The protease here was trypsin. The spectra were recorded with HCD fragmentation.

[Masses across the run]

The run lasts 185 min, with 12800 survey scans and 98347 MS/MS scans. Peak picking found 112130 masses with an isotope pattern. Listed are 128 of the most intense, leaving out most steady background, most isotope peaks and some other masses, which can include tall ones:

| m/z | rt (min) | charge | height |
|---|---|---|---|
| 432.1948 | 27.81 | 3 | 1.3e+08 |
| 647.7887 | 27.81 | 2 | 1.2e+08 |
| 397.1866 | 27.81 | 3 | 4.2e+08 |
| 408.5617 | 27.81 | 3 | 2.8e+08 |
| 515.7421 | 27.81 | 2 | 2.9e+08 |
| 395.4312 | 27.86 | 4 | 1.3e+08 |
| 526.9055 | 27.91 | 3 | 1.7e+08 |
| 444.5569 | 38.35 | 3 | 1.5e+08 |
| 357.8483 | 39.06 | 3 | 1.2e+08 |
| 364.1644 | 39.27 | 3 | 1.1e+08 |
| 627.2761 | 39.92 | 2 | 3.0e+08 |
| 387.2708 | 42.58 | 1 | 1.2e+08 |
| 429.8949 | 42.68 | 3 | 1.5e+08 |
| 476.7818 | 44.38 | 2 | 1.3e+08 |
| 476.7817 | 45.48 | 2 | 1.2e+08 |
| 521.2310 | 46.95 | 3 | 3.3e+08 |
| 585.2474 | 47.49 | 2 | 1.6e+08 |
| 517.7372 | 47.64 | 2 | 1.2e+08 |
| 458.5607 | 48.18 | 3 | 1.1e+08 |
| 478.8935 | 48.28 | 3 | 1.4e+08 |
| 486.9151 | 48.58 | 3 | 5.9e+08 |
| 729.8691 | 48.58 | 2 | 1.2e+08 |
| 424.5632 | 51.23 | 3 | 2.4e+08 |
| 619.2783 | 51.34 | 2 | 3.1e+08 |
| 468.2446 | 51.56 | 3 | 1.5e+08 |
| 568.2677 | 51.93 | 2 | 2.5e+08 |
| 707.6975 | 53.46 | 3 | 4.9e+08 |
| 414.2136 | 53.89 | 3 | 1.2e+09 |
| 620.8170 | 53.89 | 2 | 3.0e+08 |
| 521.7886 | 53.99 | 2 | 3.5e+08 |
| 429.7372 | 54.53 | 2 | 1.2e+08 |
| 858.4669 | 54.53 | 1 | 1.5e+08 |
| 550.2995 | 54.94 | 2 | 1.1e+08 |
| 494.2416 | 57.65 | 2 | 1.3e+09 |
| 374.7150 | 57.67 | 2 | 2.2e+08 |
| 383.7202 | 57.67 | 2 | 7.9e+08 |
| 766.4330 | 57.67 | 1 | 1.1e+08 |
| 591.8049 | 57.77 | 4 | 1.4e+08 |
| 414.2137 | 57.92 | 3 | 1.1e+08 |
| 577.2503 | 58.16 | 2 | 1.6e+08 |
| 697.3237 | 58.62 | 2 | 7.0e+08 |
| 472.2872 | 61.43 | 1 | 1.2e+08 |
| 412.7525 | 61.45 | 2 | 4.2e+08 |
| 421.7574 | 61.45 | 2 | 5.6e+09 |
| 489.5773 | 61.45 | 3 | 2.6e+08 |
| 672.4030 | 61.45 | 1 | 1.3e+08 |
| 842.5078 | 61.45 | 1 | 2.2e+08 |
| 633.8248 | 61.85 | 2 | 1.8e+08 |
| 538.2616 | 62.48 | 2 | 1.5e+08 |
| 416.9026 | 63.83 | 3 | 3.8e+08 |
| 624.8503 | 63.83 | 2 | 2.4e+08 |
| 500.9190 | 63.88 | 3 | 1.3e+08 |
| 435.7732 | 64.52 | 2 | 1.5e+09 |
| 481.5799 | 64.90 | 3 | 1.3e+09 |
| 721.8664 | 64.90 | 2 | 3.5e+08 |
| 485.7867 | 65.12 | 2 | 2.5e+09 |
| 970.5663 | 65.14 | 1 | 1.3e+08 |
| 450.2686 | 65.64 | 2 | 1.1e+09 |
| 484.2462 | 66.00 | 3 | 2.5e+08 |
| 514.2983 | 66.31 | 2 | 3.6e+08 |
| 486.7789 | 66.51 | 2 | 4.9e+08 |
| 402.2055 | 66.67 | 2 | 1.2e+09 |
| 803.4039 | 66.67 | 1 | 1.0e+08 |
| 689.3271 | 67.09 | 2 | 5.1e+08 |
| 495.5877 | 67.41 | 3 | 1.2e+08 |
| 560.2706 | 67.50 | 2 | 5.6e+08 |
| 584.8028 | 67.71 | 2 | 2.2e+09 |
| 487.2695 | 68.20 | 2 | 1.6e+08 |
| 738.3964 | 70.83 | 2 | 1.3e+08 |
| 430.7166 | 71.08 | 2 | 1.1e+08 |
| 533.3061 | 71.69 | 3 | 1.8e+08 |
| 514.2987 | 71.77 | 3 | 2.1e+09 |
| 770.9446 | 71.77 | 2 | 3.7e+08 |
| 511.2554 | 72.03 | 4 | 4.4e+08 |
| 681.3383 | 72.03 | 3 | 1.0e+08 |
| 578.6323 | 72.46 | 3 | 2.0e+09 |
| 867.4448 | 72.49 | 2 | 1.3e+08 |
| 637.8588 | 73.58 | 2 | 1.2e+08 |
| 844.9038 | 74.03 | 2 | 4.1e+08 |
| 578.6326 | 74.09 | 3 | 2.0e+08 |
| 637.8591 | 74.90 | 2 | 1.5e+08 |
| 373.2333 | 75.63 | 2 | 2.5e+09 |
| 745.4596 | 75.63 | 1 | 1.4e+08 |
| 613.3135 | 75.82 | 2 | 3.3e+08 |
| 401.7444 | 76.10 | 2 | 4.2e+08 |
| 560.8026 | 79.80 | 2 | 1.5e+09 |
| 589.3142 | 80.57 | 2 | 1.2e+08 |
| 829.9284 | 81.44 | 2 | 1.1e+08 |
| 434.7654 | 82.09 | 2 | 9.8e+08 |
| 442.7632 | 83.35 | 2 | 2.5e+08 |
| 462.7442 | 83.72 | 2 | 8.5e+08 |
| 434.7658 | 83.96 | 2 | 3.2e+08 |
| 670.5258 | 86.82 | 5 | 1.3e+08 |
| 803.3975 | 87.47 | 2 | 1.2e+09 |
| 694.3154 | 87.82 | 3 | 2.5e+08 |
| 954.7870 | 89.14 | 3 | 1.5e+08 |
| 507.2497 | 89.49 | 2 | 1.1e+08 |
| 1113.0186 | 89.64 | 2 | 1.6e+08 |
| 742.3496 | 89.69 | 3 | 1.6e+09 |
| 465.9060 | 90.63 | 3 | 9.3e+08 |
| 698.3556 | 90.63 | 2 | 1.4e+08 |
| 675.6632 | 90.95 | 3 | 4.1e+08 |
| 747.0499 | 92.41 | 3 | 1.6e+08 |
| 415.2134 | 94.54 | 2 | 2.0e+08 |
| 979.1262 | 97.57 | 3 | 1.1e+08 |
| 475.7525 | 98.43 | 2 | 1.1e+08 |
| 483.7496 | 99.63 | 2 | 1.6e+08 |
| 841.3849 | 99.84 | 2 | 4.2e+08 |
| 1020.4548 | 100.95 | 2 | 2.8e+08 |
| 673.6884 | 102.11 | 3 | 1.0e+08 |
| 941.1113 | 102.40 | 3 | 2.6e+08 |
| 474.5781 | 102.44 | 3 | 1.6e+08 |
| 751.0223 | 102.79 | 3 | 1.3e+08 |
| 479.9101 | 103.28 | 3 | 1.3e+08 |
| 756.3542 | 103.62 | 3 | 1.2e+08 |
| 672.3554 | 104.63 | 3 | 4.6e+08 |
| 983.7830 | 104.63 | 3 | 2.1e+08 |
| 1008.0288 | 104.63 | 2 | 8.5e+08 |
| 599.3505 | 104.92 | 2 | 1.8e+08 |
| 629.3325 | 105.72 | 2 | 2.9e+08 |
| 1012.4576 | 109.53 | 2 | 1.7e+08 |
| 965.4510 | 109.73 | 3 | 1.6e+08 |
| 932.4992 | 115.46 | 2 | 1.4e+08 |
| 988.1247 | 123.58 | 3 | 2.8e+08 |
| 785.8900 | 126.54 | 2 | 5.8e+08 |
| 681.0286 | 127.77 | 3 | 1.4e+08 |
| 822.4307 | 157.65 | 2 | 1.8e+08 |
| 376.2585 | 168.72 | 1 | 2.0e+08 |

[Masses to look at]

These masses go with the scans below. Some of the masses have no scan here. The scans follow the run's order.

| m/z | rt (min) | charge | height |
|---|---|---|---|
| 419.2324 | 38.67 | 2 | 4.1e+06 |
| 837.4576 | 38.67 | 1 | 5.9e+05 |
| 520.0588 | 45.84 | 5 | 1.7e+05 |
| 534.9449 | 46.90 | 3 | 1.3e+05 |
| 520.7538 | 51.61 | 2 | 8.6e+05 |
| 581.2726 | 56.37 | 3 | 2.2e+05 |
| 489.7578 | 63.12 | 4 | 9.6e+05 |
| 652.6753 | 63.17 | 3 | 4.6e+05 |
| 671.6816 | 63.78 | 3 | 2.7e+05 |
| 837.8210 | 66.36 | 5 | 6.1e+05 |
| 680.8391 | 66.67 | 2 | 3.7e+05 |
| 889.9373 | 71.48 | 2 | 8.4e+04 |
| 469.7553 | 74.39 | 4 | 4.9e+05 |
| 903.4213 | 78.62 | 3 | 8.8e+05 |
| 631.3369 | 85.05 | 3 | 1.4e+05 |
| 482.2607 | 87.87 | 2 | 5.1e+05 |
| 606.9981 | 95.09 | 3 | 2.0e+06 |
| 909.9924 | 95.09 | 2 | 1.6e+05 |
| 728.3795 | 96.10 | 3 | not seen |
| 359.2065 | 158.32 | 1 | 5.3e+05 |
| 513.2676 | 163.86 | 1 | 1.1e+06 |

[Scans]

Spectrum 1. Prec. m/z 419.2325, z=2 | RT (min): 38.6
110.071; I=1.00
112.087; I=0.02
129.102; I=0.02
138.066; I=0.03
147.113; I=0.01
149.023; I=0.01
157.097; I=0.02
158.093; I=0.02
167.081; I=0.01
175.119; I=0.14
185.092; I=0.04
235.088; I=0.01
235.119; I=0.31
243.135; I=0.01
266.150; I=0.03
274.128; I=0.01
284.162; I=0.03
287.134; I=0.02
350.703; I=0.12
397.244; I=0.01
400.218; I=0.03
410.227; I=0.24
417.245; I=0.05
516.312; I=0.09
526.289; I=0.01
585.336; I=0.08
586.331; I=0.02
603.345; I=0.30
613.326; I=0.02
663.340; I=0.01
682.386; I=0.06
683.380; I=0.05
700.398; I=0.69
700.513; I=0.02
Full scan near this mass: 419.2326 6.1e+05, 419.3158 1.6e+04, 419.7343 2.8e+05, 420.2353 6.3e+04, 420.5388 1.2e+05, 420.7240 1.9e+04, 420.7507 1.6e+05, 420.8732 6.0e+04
Peak labels: 110.071: imm. H; 112.087: imm. R-NH3; 157.097: int. PS-CO; 158.093: y1-NH3; 167.081: int. PS-H2O; 175.119: y1; 185.092: int. PS; 235.119: b2; 243.135: int. LE; 266.150: int. PSV-H2O; 284.162: int. PSV; 287.134: y2-NH3; 350.703: y6++; 397.244: int. PSVL; 400.218: y3-NH3; 410.227: precursor-H2O++; 417.245: y3; 516.312: y4; 526.289: int. PSVLE; 585.336: y5-H2O; 603.345: y5; 663.340: b6; 682.386: y6-H2O; 700.398: y6
Suggested sequence: HPSVLER (confidence 99%)

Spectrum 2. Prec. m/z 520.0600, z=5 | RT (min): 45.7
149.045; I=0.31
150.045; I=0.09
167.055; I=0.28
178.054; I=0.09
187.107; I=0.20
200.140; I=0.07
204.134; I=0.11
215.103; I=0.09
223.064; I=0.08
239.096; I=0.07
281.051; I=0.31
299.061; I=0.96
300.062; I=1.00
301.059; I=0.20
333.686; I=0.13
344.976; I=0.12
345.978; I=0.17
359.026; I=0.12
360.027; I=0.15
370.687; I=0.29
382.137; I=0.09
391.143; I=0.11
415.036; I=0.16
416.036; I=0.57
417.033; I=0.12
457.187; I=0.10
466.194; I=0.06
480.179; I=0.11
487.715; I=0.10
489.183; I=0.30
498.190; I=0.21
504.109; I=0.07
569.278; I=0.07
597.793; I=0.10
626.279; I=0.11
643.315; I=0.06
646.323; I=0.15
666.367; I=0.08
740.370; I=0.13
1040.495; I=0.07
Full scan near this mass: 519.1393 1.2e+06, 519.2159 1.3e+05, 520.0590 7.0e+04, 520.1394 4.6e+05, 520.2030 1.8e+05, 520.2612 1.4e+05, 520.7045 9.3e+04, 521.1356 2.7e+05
Peak labels: 200.140: a2; 333.686: y5++; 569.278: b11++; 597.793: y11++; 646.323: y12++; 666.367: y5; 1040.495: b10
Suggested sequence: NLAPHHASPDPPAPPASASDPHREK (confidence 60%)

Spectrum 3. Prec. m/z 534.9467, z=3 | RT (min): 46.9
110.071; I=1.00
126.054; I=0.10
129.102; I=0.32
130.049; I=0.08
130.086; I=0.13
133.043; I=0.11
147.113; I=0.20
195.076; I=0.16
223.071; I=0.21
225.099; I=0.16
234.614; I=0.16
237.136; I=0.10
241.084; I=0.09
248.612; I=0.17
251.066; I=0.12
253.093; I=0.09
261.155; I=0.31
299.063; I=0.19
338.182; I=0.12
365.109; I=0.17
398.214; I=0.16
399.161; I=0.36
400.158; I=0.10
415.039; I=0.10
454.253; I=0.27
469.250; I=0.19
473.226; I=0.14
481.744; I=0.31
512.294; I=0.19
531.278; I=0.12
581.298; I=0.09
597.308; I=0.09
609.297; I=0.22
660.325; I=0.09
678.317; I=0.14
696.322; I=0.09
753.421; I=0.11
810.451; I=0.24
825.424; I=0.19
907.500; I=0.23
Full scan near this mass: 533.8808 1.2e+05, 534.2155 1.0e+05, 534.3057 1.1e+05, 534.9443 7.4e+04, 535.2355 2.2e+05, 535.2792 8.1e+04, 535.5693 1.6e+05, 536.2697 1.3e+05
Peak labels: 110.071: imm. H; 129.102: y1-H2O; 130.086: y1-NH3; 147.113: y1; 225.099: b2; 248.612: b5++; 399.161: b4; 454.253: y9++; 609.297: b6; 678.317: b7-H2O; 696.322: b7; 753.421: y7; 810.451: y8; 907.500: y9
Suggested sequence: HSSSPLSPGGPTHLTK (confidence 99%)

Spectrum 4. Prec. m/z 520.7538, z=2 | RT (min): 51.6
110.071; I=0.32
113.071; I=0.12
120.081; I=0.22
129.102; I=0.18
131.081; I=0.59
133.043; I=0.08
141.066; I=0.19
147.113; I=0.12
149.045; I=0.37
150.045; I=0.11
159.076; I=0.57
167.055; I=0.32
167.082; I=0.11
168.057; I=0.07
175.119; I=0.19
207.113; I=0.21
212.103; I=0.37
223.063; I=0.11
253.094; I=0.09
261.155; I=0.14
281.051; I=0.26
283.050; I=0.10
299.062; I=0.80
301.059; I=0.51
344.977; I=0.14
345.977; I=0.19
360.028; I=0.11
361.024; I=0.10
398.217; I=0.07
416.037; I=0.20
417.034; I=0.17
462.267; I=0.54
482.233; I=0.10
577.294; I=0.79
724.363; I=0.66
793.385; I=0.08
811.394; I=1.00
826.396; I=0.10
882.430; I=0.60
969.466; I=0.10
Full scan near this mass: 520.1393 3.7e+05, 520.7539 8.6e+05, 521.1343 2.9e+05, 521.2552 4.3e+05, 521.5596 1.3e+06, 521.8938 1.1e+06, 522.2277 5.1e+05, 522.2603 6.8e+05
Peak labels: 120.081: imm. F; 131.081: a2; 141.066: b2-H2O; 159.076: b2; 175.119: y1; 212.103: b3-H2O; 462.267: y4; 577.294: y5; 724.363: y6; 793.385: y7-H2O; 811.394: y7; 882.430: y8; 969.466: y9
Suggested sequence: ASASFDSTVR (confidence 99%)

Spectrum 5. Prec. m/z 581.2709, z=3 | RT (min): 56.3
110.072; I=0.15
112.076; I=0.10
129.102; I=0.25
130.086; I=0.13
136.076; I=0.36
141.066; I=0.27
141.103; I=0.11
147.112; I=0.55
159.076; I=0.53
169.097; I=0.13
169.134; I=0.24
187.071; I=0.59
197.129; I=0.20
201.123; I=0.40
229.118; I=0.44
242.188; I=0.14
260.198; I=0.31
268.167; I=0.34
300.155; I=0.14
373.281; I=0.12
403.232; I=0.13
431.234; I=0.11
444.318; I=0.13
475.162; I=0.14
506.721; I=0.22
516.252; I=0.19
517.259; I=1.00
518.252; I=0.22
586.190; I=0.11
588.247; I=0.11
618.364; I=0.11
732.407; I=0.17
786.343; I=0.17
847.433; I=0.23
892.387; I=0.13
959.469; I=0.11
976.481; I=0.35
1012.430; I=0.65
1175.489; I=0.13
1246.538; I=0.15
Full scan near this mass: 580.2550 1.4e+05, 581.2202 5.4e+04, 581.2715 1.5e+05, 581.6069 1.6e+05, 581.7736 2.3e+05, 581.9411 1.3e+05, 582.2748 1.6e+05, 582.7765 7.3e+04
Peak labels: 110.072: imm. H; 129.102: y1-H2O; 130.086: y1-NH3; 136.076: imm. Y; 147.112: y1; 201.123: a2; 229.118: b2; 268.167: int. APV; 300.155: b3; 506.721: y9++; 588.247: y10++; 786.343: y7; 1012.430: y9; 1175.489: y10; 1246.538: y11
Suggested sequence: VEAPVAYPEGENSHDK (confidence 90%)

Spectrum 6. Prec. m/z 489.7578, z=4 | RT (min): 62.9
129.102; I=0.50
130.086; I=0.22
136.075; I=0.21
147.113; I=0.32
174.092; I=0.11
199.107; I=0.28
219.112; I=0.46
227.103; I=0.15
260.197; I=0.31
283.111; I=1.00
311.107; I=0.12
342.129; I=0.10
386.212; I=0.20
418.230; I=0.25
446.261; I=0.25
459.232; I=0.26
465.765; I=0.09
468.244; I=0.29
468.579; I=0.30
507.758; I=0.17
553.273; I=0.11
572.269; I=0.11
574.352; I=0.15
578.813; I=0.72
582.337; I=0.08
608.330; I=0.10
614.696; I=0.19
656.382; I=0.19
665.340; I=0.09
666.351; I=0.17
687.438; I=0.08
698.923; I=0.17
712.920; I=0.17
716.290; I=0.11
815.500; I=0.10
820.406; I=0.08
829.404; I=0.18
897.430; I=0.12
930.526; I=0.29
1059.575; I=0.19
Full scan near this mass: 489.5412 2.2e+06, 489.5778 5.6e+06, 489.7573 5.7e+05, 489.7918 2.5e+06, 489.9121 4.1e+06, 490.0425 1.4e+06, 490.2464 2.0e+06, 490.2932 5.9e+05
Peak labels: 136.075: imm. Y; 459.232: y9++; 468.579: y13+++; 507.758: y10++; 553.273: b5; 608.330: y6; 666.351: b6; 820.406: y8; 829.404: b7
Suggested sequence: RPPSDLYLPPPDHGAPAR (confidence 90%)

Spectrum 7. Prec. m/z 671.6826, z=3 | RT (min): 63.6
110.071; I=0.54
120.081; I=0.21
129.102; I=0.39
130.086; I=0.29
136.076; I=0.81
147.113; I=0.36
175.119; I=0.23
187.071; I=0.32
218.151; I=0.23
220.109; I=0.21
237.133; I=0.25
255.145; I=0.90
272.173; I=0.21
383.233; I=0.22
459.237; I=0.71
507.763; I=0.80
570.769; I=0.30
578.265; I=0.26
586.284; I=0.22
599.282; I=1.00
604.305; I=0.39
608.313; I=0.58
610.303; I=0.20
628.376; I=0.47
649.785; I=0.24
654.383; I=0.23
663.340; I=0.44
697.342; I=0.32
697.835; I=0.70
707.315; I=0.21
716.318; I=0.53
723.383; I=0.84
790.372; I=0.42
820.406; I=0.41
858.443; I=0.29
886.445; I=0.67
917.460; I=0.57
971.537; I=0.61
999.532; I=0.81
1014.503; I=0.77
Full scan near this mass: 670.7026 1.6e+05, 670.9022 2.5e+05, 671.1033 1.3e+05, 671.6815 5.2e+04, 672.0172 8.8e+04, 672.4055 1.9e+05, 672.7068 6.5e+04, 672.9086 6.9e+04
Peak labels: 110.071: imm. H; 136.076: imm. Y; 175.119: y1; 459.237: y9++; 507.763: y10++; 610.303: b5; 723.383: b6; 820.406: y8; 886.445: b7; 917.460: y9; 971.537: a8; 999.532: b8; 1014.503: y10
Suggested sequence: (+57.02)-RPPSDLYLPPPDHGAPAR (confidence 35%)

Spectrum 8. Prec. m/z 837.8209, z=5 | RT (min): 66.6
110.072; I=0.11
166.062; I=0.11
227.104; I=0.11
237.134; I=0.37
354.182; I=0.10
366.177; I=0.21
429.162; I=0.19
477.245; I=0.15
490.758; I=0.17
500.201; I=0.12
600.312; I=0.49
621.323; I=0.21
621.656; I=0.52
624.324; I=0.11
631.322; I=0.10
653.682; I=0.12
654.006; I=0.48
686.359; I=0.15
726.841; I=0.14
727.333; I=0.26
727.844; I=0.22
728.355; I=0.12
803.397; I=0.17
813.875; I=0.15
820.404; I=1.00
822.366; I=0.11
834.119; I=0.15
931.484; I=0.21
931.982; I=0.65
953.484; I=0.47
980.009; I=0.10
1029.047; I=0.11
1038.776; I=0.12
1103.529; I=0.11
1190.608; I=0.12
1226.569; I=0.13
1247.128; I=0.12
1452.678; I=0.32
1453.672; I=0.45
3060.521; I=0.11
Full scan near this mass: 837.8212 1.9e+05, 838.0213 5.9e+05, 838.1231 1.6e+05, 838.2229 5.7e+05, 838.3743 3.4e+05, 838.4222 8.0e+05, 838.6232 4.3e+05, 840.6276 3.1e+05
Peak labels: 110.072: imm. H; 237.134: b2; 366.177: b3; 429.162: int. PESD; 477.245: y9++; 500.201: int. PESDA; 600.312: y6; 621.323: b18+++; 631.322: int. PPPPQN; 653.682: b19+++; 726.841: y14++; 931.484: b18++; 953.484: y9; 980.009: b19++; 1226.569: y12; 1452.678: y14; 1453.672: y14 isotope
Suggested sequence: VHEPPREDAAPTKPAPPAPPPPQNLQPESDAPQQPGSSPR (confidence 60%)

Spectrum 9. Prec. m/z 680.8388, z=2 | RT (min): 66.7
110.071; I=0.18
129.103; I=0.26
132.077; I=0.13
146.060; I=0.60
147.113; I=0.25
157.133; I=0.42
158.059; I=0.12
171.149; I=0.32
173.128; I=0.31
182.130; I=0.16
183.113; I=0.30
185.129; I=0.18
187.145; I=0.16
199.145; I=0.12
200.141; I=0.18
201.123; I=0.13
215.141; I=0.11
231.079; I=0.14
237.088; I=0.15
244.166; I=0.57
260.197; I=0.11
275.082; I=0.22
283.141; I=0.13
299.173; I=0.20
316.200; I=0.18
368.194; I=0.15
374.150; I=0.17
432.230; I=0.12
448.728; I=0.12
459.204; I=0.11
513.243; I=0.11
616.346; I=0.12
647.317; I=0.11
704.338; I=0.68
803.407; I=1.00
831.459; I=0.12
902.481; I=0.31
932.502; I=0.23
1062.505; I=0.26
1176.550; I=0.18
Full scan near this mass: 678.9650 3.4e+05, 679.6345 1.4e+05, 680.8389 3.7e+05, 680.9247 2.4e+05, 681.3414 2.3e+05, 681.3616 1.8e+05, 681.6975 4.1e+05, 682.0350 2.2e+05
Peak labels: 129.103: y1-H2O; 147.113: y1; 157.133: a2; 171.149: int. VV-CO; 185.129: b2; 199.145: int. VV; 244.166: y2; 275.082: int. NC(+57.02); 299.173: b3; 374.150: int. NC(+57.02)V; 432.230: y4; 459.204: b4; 647.317: y6; 704.338: y7; 803.407: y8; 902.481: y9; 1062.505: y10; 1176.550: y11
Suggested sequence: ALNC(+57.02)VVGSQGMPK (confidence 99%)

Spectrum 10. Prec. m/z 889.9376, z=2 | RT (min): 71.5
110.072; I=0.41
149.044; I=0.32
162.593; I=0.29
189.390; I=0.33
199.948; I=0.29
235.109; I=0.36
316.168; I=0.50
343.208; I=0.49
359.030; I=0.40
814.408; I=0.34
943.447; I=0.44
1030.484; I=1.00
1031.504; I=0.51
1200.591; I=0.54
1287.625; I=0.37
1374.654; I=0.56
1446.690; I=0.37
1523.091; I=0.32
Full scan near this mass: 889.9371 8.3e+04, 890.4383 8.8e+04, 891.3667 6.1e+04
Peak labels: 235.109: b2; 316.168: b3-H2O; 343.208: y3; 814.408: y8; 943.447: y9; 1030.484: y10; 1200.591: y12; 1287.625: y13; 1374.654: y14
Suggested sequence: FSVASSGLSENASQAPAR (confidence 90%)

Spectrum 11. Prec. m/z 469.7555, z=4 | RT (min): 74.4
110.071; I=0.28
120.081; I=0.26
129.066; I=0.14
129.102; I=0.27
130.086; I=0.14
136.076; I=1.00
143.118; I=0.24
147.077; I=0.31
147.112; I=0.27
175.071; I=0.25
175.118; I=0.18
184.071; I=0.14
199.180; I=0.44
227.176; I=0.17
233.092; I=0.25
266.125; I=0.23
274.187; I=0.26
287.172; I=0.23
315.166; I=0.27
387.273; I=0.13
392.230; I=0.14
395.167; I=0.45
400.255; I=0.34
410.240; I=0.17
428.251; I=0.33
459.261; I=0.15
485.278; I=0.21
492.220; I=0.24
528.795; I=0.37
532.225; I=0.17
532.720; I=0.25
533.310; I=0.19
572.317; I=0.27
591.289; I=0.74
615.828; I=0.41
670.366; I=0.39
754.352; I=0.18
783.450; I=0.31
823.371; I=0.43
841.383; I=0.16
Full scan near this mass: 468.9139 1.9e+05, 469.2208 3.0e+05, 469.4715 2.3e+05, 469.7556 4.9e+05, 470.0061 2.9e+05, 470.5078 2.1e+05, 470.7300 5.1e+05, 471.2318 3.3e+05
Peak labels: no ion series assigned
Suggested sequence: unknown

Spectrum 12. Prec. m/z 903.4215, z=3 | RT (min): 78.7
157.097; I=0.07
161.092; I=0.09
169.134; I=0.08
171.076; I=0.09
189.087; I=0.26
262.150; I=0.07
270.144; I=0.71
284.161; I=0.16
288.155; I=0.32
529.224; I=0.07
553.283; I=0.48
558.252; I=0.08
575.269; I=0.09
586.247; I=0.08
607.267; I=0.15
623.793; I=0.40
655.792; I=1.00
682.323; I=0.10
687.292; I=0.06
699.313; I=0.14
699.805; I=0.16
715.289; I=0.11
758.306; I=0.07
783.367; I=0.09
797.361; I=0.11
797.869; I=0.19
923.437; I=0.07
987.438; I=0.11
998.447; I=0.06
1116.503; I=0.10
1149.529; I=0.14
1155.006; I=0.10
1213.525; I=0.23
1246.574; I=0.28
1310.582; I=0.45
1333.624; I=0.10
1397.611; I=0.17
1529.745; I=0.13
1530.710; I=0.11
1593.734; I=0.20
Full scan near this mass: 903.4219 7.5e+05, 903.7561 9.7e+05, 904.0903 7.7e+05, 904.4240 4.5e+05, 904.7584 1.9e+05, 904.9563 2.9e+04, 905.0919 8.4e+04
Peak labels: 161.092: a2; 171.076: b2-H2O; 189.087: b2; 262.150: y2; 270.144: b3-H2O; 284.161: int. PVS; 288.155: b3; 553.283: y5; 575.269: y11-CH4SO++; 607.267: y11++; 623.793: y12-CH4SO++; 655.792: y12++; 682.323: y6; 699.313: y13++; 783.367: y7; 797.361: y15++; 797.869: y15++ isotope; 923.437: y9-CH4SO; 987.438: y9; 1149.529: y11-CH4SO; 1213.525: y11; 1246.574: y12-CH4SO; 1310.582: y12; 1397.611: y13; 1593.734: y15
Suggested sequence: TSVLGGGEDGIEPVSPPEGM(+15.99)TEPGHSR (confidence 90%)

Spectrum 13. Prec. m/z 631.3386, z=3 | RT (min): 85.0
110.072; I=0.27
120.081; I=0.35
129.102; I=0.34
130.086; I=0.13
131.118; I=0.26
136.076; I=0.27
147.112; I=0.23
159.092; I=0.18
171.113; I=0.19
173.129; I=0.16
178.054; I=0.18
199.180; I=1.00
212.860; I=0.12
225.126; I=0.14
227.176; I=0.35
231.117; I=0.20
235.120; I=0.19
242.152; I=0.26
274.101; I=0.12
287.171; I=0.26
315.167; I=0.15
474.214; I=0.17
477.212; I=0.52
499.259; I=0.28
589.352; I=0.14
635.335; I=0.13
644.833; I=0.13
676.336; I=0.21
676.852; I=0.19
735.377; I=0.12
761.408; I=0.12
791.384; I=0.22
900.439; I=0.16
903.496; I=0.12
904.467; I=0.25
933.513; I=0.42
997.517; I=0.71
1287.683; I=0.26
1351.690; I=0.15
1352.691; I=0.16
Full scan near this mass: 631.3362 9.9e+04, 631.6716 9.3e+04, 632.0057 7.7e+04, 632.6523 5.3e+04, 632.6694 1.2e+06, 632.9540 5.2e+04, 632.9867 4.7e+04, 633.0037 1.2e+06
Peak labels: 110.072: imm. H; 120.081: imm. F; 129.102: y1-H2O; 130.086: y1-NH3; 147.112: y1; 199.180: a2; 227.176: b2; 315.167: int. LGSG; 676.336: y12++; 676.852: b14++; 791.384: y6; 904.467: y7; 1352.691: b14
Suggested sequence: ILGSGISSSSVLH(+57.02)GM(+15.99)VFK (confidence 35%)

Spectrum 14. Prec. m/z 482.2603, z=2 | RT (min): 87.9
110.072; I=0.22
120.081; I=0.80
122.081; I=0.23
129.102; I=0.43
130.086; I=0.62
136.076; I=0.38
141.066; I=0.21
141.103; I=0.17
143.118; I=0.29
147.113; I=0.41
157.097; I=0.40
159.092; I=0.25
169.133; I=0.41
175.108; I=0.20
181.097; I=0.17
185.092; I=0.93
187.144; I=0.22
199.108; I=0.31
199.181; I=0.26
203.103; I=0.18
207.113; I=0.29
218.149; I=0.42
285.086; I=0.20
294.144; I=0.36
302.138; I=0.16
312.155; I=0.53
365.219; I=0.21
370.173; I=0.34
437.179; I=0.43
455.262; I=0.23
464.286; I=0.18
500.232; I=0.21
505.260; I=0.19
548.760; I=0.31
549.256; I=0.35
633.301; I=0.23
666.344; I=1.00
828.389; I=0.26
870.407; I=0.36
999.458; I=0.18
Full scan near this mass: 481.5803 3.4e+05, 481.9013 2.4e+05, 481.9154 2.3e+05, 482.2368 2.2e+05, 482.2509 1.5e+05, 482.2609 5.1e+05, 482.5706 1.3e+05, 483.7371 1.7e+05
Peak labels: 120.081: imm. F; 129.102: y1-H2O; 130.086: y1-NH3; 147.113: y1; 157.097: a2; 185.092: b2; 218.149: y2; 365.219: y3; 464.286: y4; 500.232: b5; 666.344: y6
Suggested sequence: (+26.02)-TGISDVFAK (confidence 85%)

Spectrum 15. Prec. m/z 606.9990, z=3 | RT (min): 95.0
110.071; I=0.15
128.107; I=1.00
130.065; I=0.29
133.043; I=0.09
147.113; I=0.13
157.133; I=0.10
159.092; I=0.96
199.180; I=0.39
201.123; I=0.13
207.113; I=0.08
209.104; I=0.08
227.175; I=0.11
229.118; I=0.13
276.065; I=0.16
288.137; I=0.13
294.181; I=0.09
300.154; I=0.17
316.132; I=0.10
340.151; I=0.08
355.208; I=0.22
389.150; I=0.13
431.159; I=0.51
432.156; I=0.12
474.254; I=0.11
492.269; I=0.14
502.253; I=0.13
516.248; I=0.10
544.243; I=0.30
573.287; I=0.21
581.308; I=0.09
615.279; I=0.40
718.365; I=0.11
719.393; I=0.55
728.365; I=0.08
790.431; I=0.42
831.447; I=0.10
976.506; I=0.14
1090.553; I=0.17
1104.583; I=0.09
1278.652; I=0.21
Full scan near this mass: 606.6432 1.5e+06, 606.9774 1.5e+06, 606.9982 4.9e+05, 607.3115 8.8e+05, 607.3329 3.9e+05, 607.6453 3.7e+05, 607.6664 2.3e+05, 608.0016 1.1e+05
Peak labels: 110.071: imm. H; 147.113: y1; 199.180: a2; 227.175: b2; 294.181: y2; 581.308: y5; 718.365: y6; 831.447: y7; 1104.583: y10; 1278.652: y12
Suggested sequence: ILGSGISSSSVLHGMVFK (confidence 90%)

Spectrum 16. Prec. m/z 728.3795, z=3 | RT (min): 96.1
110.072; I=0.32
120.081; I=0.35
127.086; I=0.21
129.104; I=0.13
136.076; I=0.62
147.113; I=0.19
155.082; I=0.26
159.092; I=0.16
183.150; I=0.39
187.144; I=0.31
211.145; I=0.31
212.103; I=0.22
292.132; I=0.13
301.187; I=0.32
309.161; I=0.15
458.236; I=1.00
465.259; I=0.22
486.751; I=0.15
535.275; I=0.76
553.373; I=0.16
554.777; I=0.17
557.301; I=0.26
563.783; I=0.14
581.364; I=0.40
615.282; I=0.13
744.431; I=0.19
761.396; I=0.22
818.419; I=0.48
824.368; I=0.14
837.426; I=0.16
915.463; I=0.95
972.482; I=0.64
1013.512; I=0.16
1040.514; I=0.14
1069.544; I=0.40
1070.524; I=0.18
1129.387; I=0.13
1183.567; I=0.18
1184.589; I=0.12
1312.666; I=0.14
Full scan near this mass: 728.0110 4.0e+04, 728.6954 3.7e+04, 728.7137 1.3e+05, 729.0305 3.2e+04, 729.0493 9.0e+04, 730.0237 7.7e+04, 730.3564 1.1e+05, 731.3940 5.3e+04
Peak labels: 120.081: imm. F; 127.086: int. GP-CO; 129.104: y1-H2O; 136.076: imm. Y; 147.113: y1; 155.082: int. GP; 183.150: a2; 211.145: b2; 212.103: int. GGP; 301.187: y3; 458.236: y10++; 486.751: y11++; 535.275: y12++; 553.373: a6; 557.301: y6; 563.783: y13++; 581.364: b6; 744.431: b7; 761.396: y8; 818.419: y9; 915.463: y10; 972.482: y11; 1069.544: y12; 1183.567: y14
Suggested sequence: PIISGLYQGAGGPGPGGFGAQGPK (confidence 99%)

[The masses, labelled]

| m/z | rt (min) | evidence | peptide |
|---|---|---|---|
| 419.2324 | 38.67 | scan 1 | HPSVLER |
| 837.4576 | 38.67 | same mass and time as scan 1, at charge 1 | HPSVLER |
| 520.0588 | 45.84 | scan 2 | NLAPHHASPDPPAPPASASDPHREK (uncertain) |
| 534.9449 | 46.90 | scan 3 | HSSSPLSPGGPTHLTK |
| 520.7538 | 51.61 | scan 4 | ASASFDSTVR |
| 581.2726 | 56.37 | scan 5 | VEAPVAYPEGENSHDK |
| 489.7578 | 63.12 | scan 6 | RPPSDLYLPPPDHGAPAR |
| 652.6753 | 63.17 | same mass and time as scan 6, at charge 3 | RPPSDLYLPPPDHGAPAR |
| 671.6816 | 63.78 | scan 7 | (+57.02)-RPPSDLYLPPPDHGAPAR (only a guess) |
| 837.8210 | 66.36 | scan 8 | VHEPPREDAAPTKPAPPAPPPPQNLQPESDAPQQPGSSPR (uncertain) |
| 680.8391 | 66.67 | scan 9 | ALNC(+57.02)VVGSQGMPK |
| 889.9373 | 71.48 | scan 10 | FSVASSGLSENASQAPAR |
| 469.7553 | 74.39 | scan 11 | unknown |
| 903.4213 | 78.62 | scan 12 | TSVLGGGEDGIEPVSPPEGM(+15.99)TEPGHSR |
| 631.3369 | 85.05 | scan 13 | ILGSGISSSSVLH(+57.02)GM(+15.99)VFK (only a guess) |
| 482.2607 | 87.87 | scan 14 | (+26.02)-TGISDVFAK |
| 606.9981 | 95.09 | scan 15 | ILGSGISSSSVLHGMVFK |
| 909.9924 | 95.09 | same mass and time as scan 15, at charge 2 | ILGSGISSSSVLHGMVFK |
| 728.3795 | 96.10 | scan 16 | PIISGLYQGAGGPGPGGFGAQGPK |
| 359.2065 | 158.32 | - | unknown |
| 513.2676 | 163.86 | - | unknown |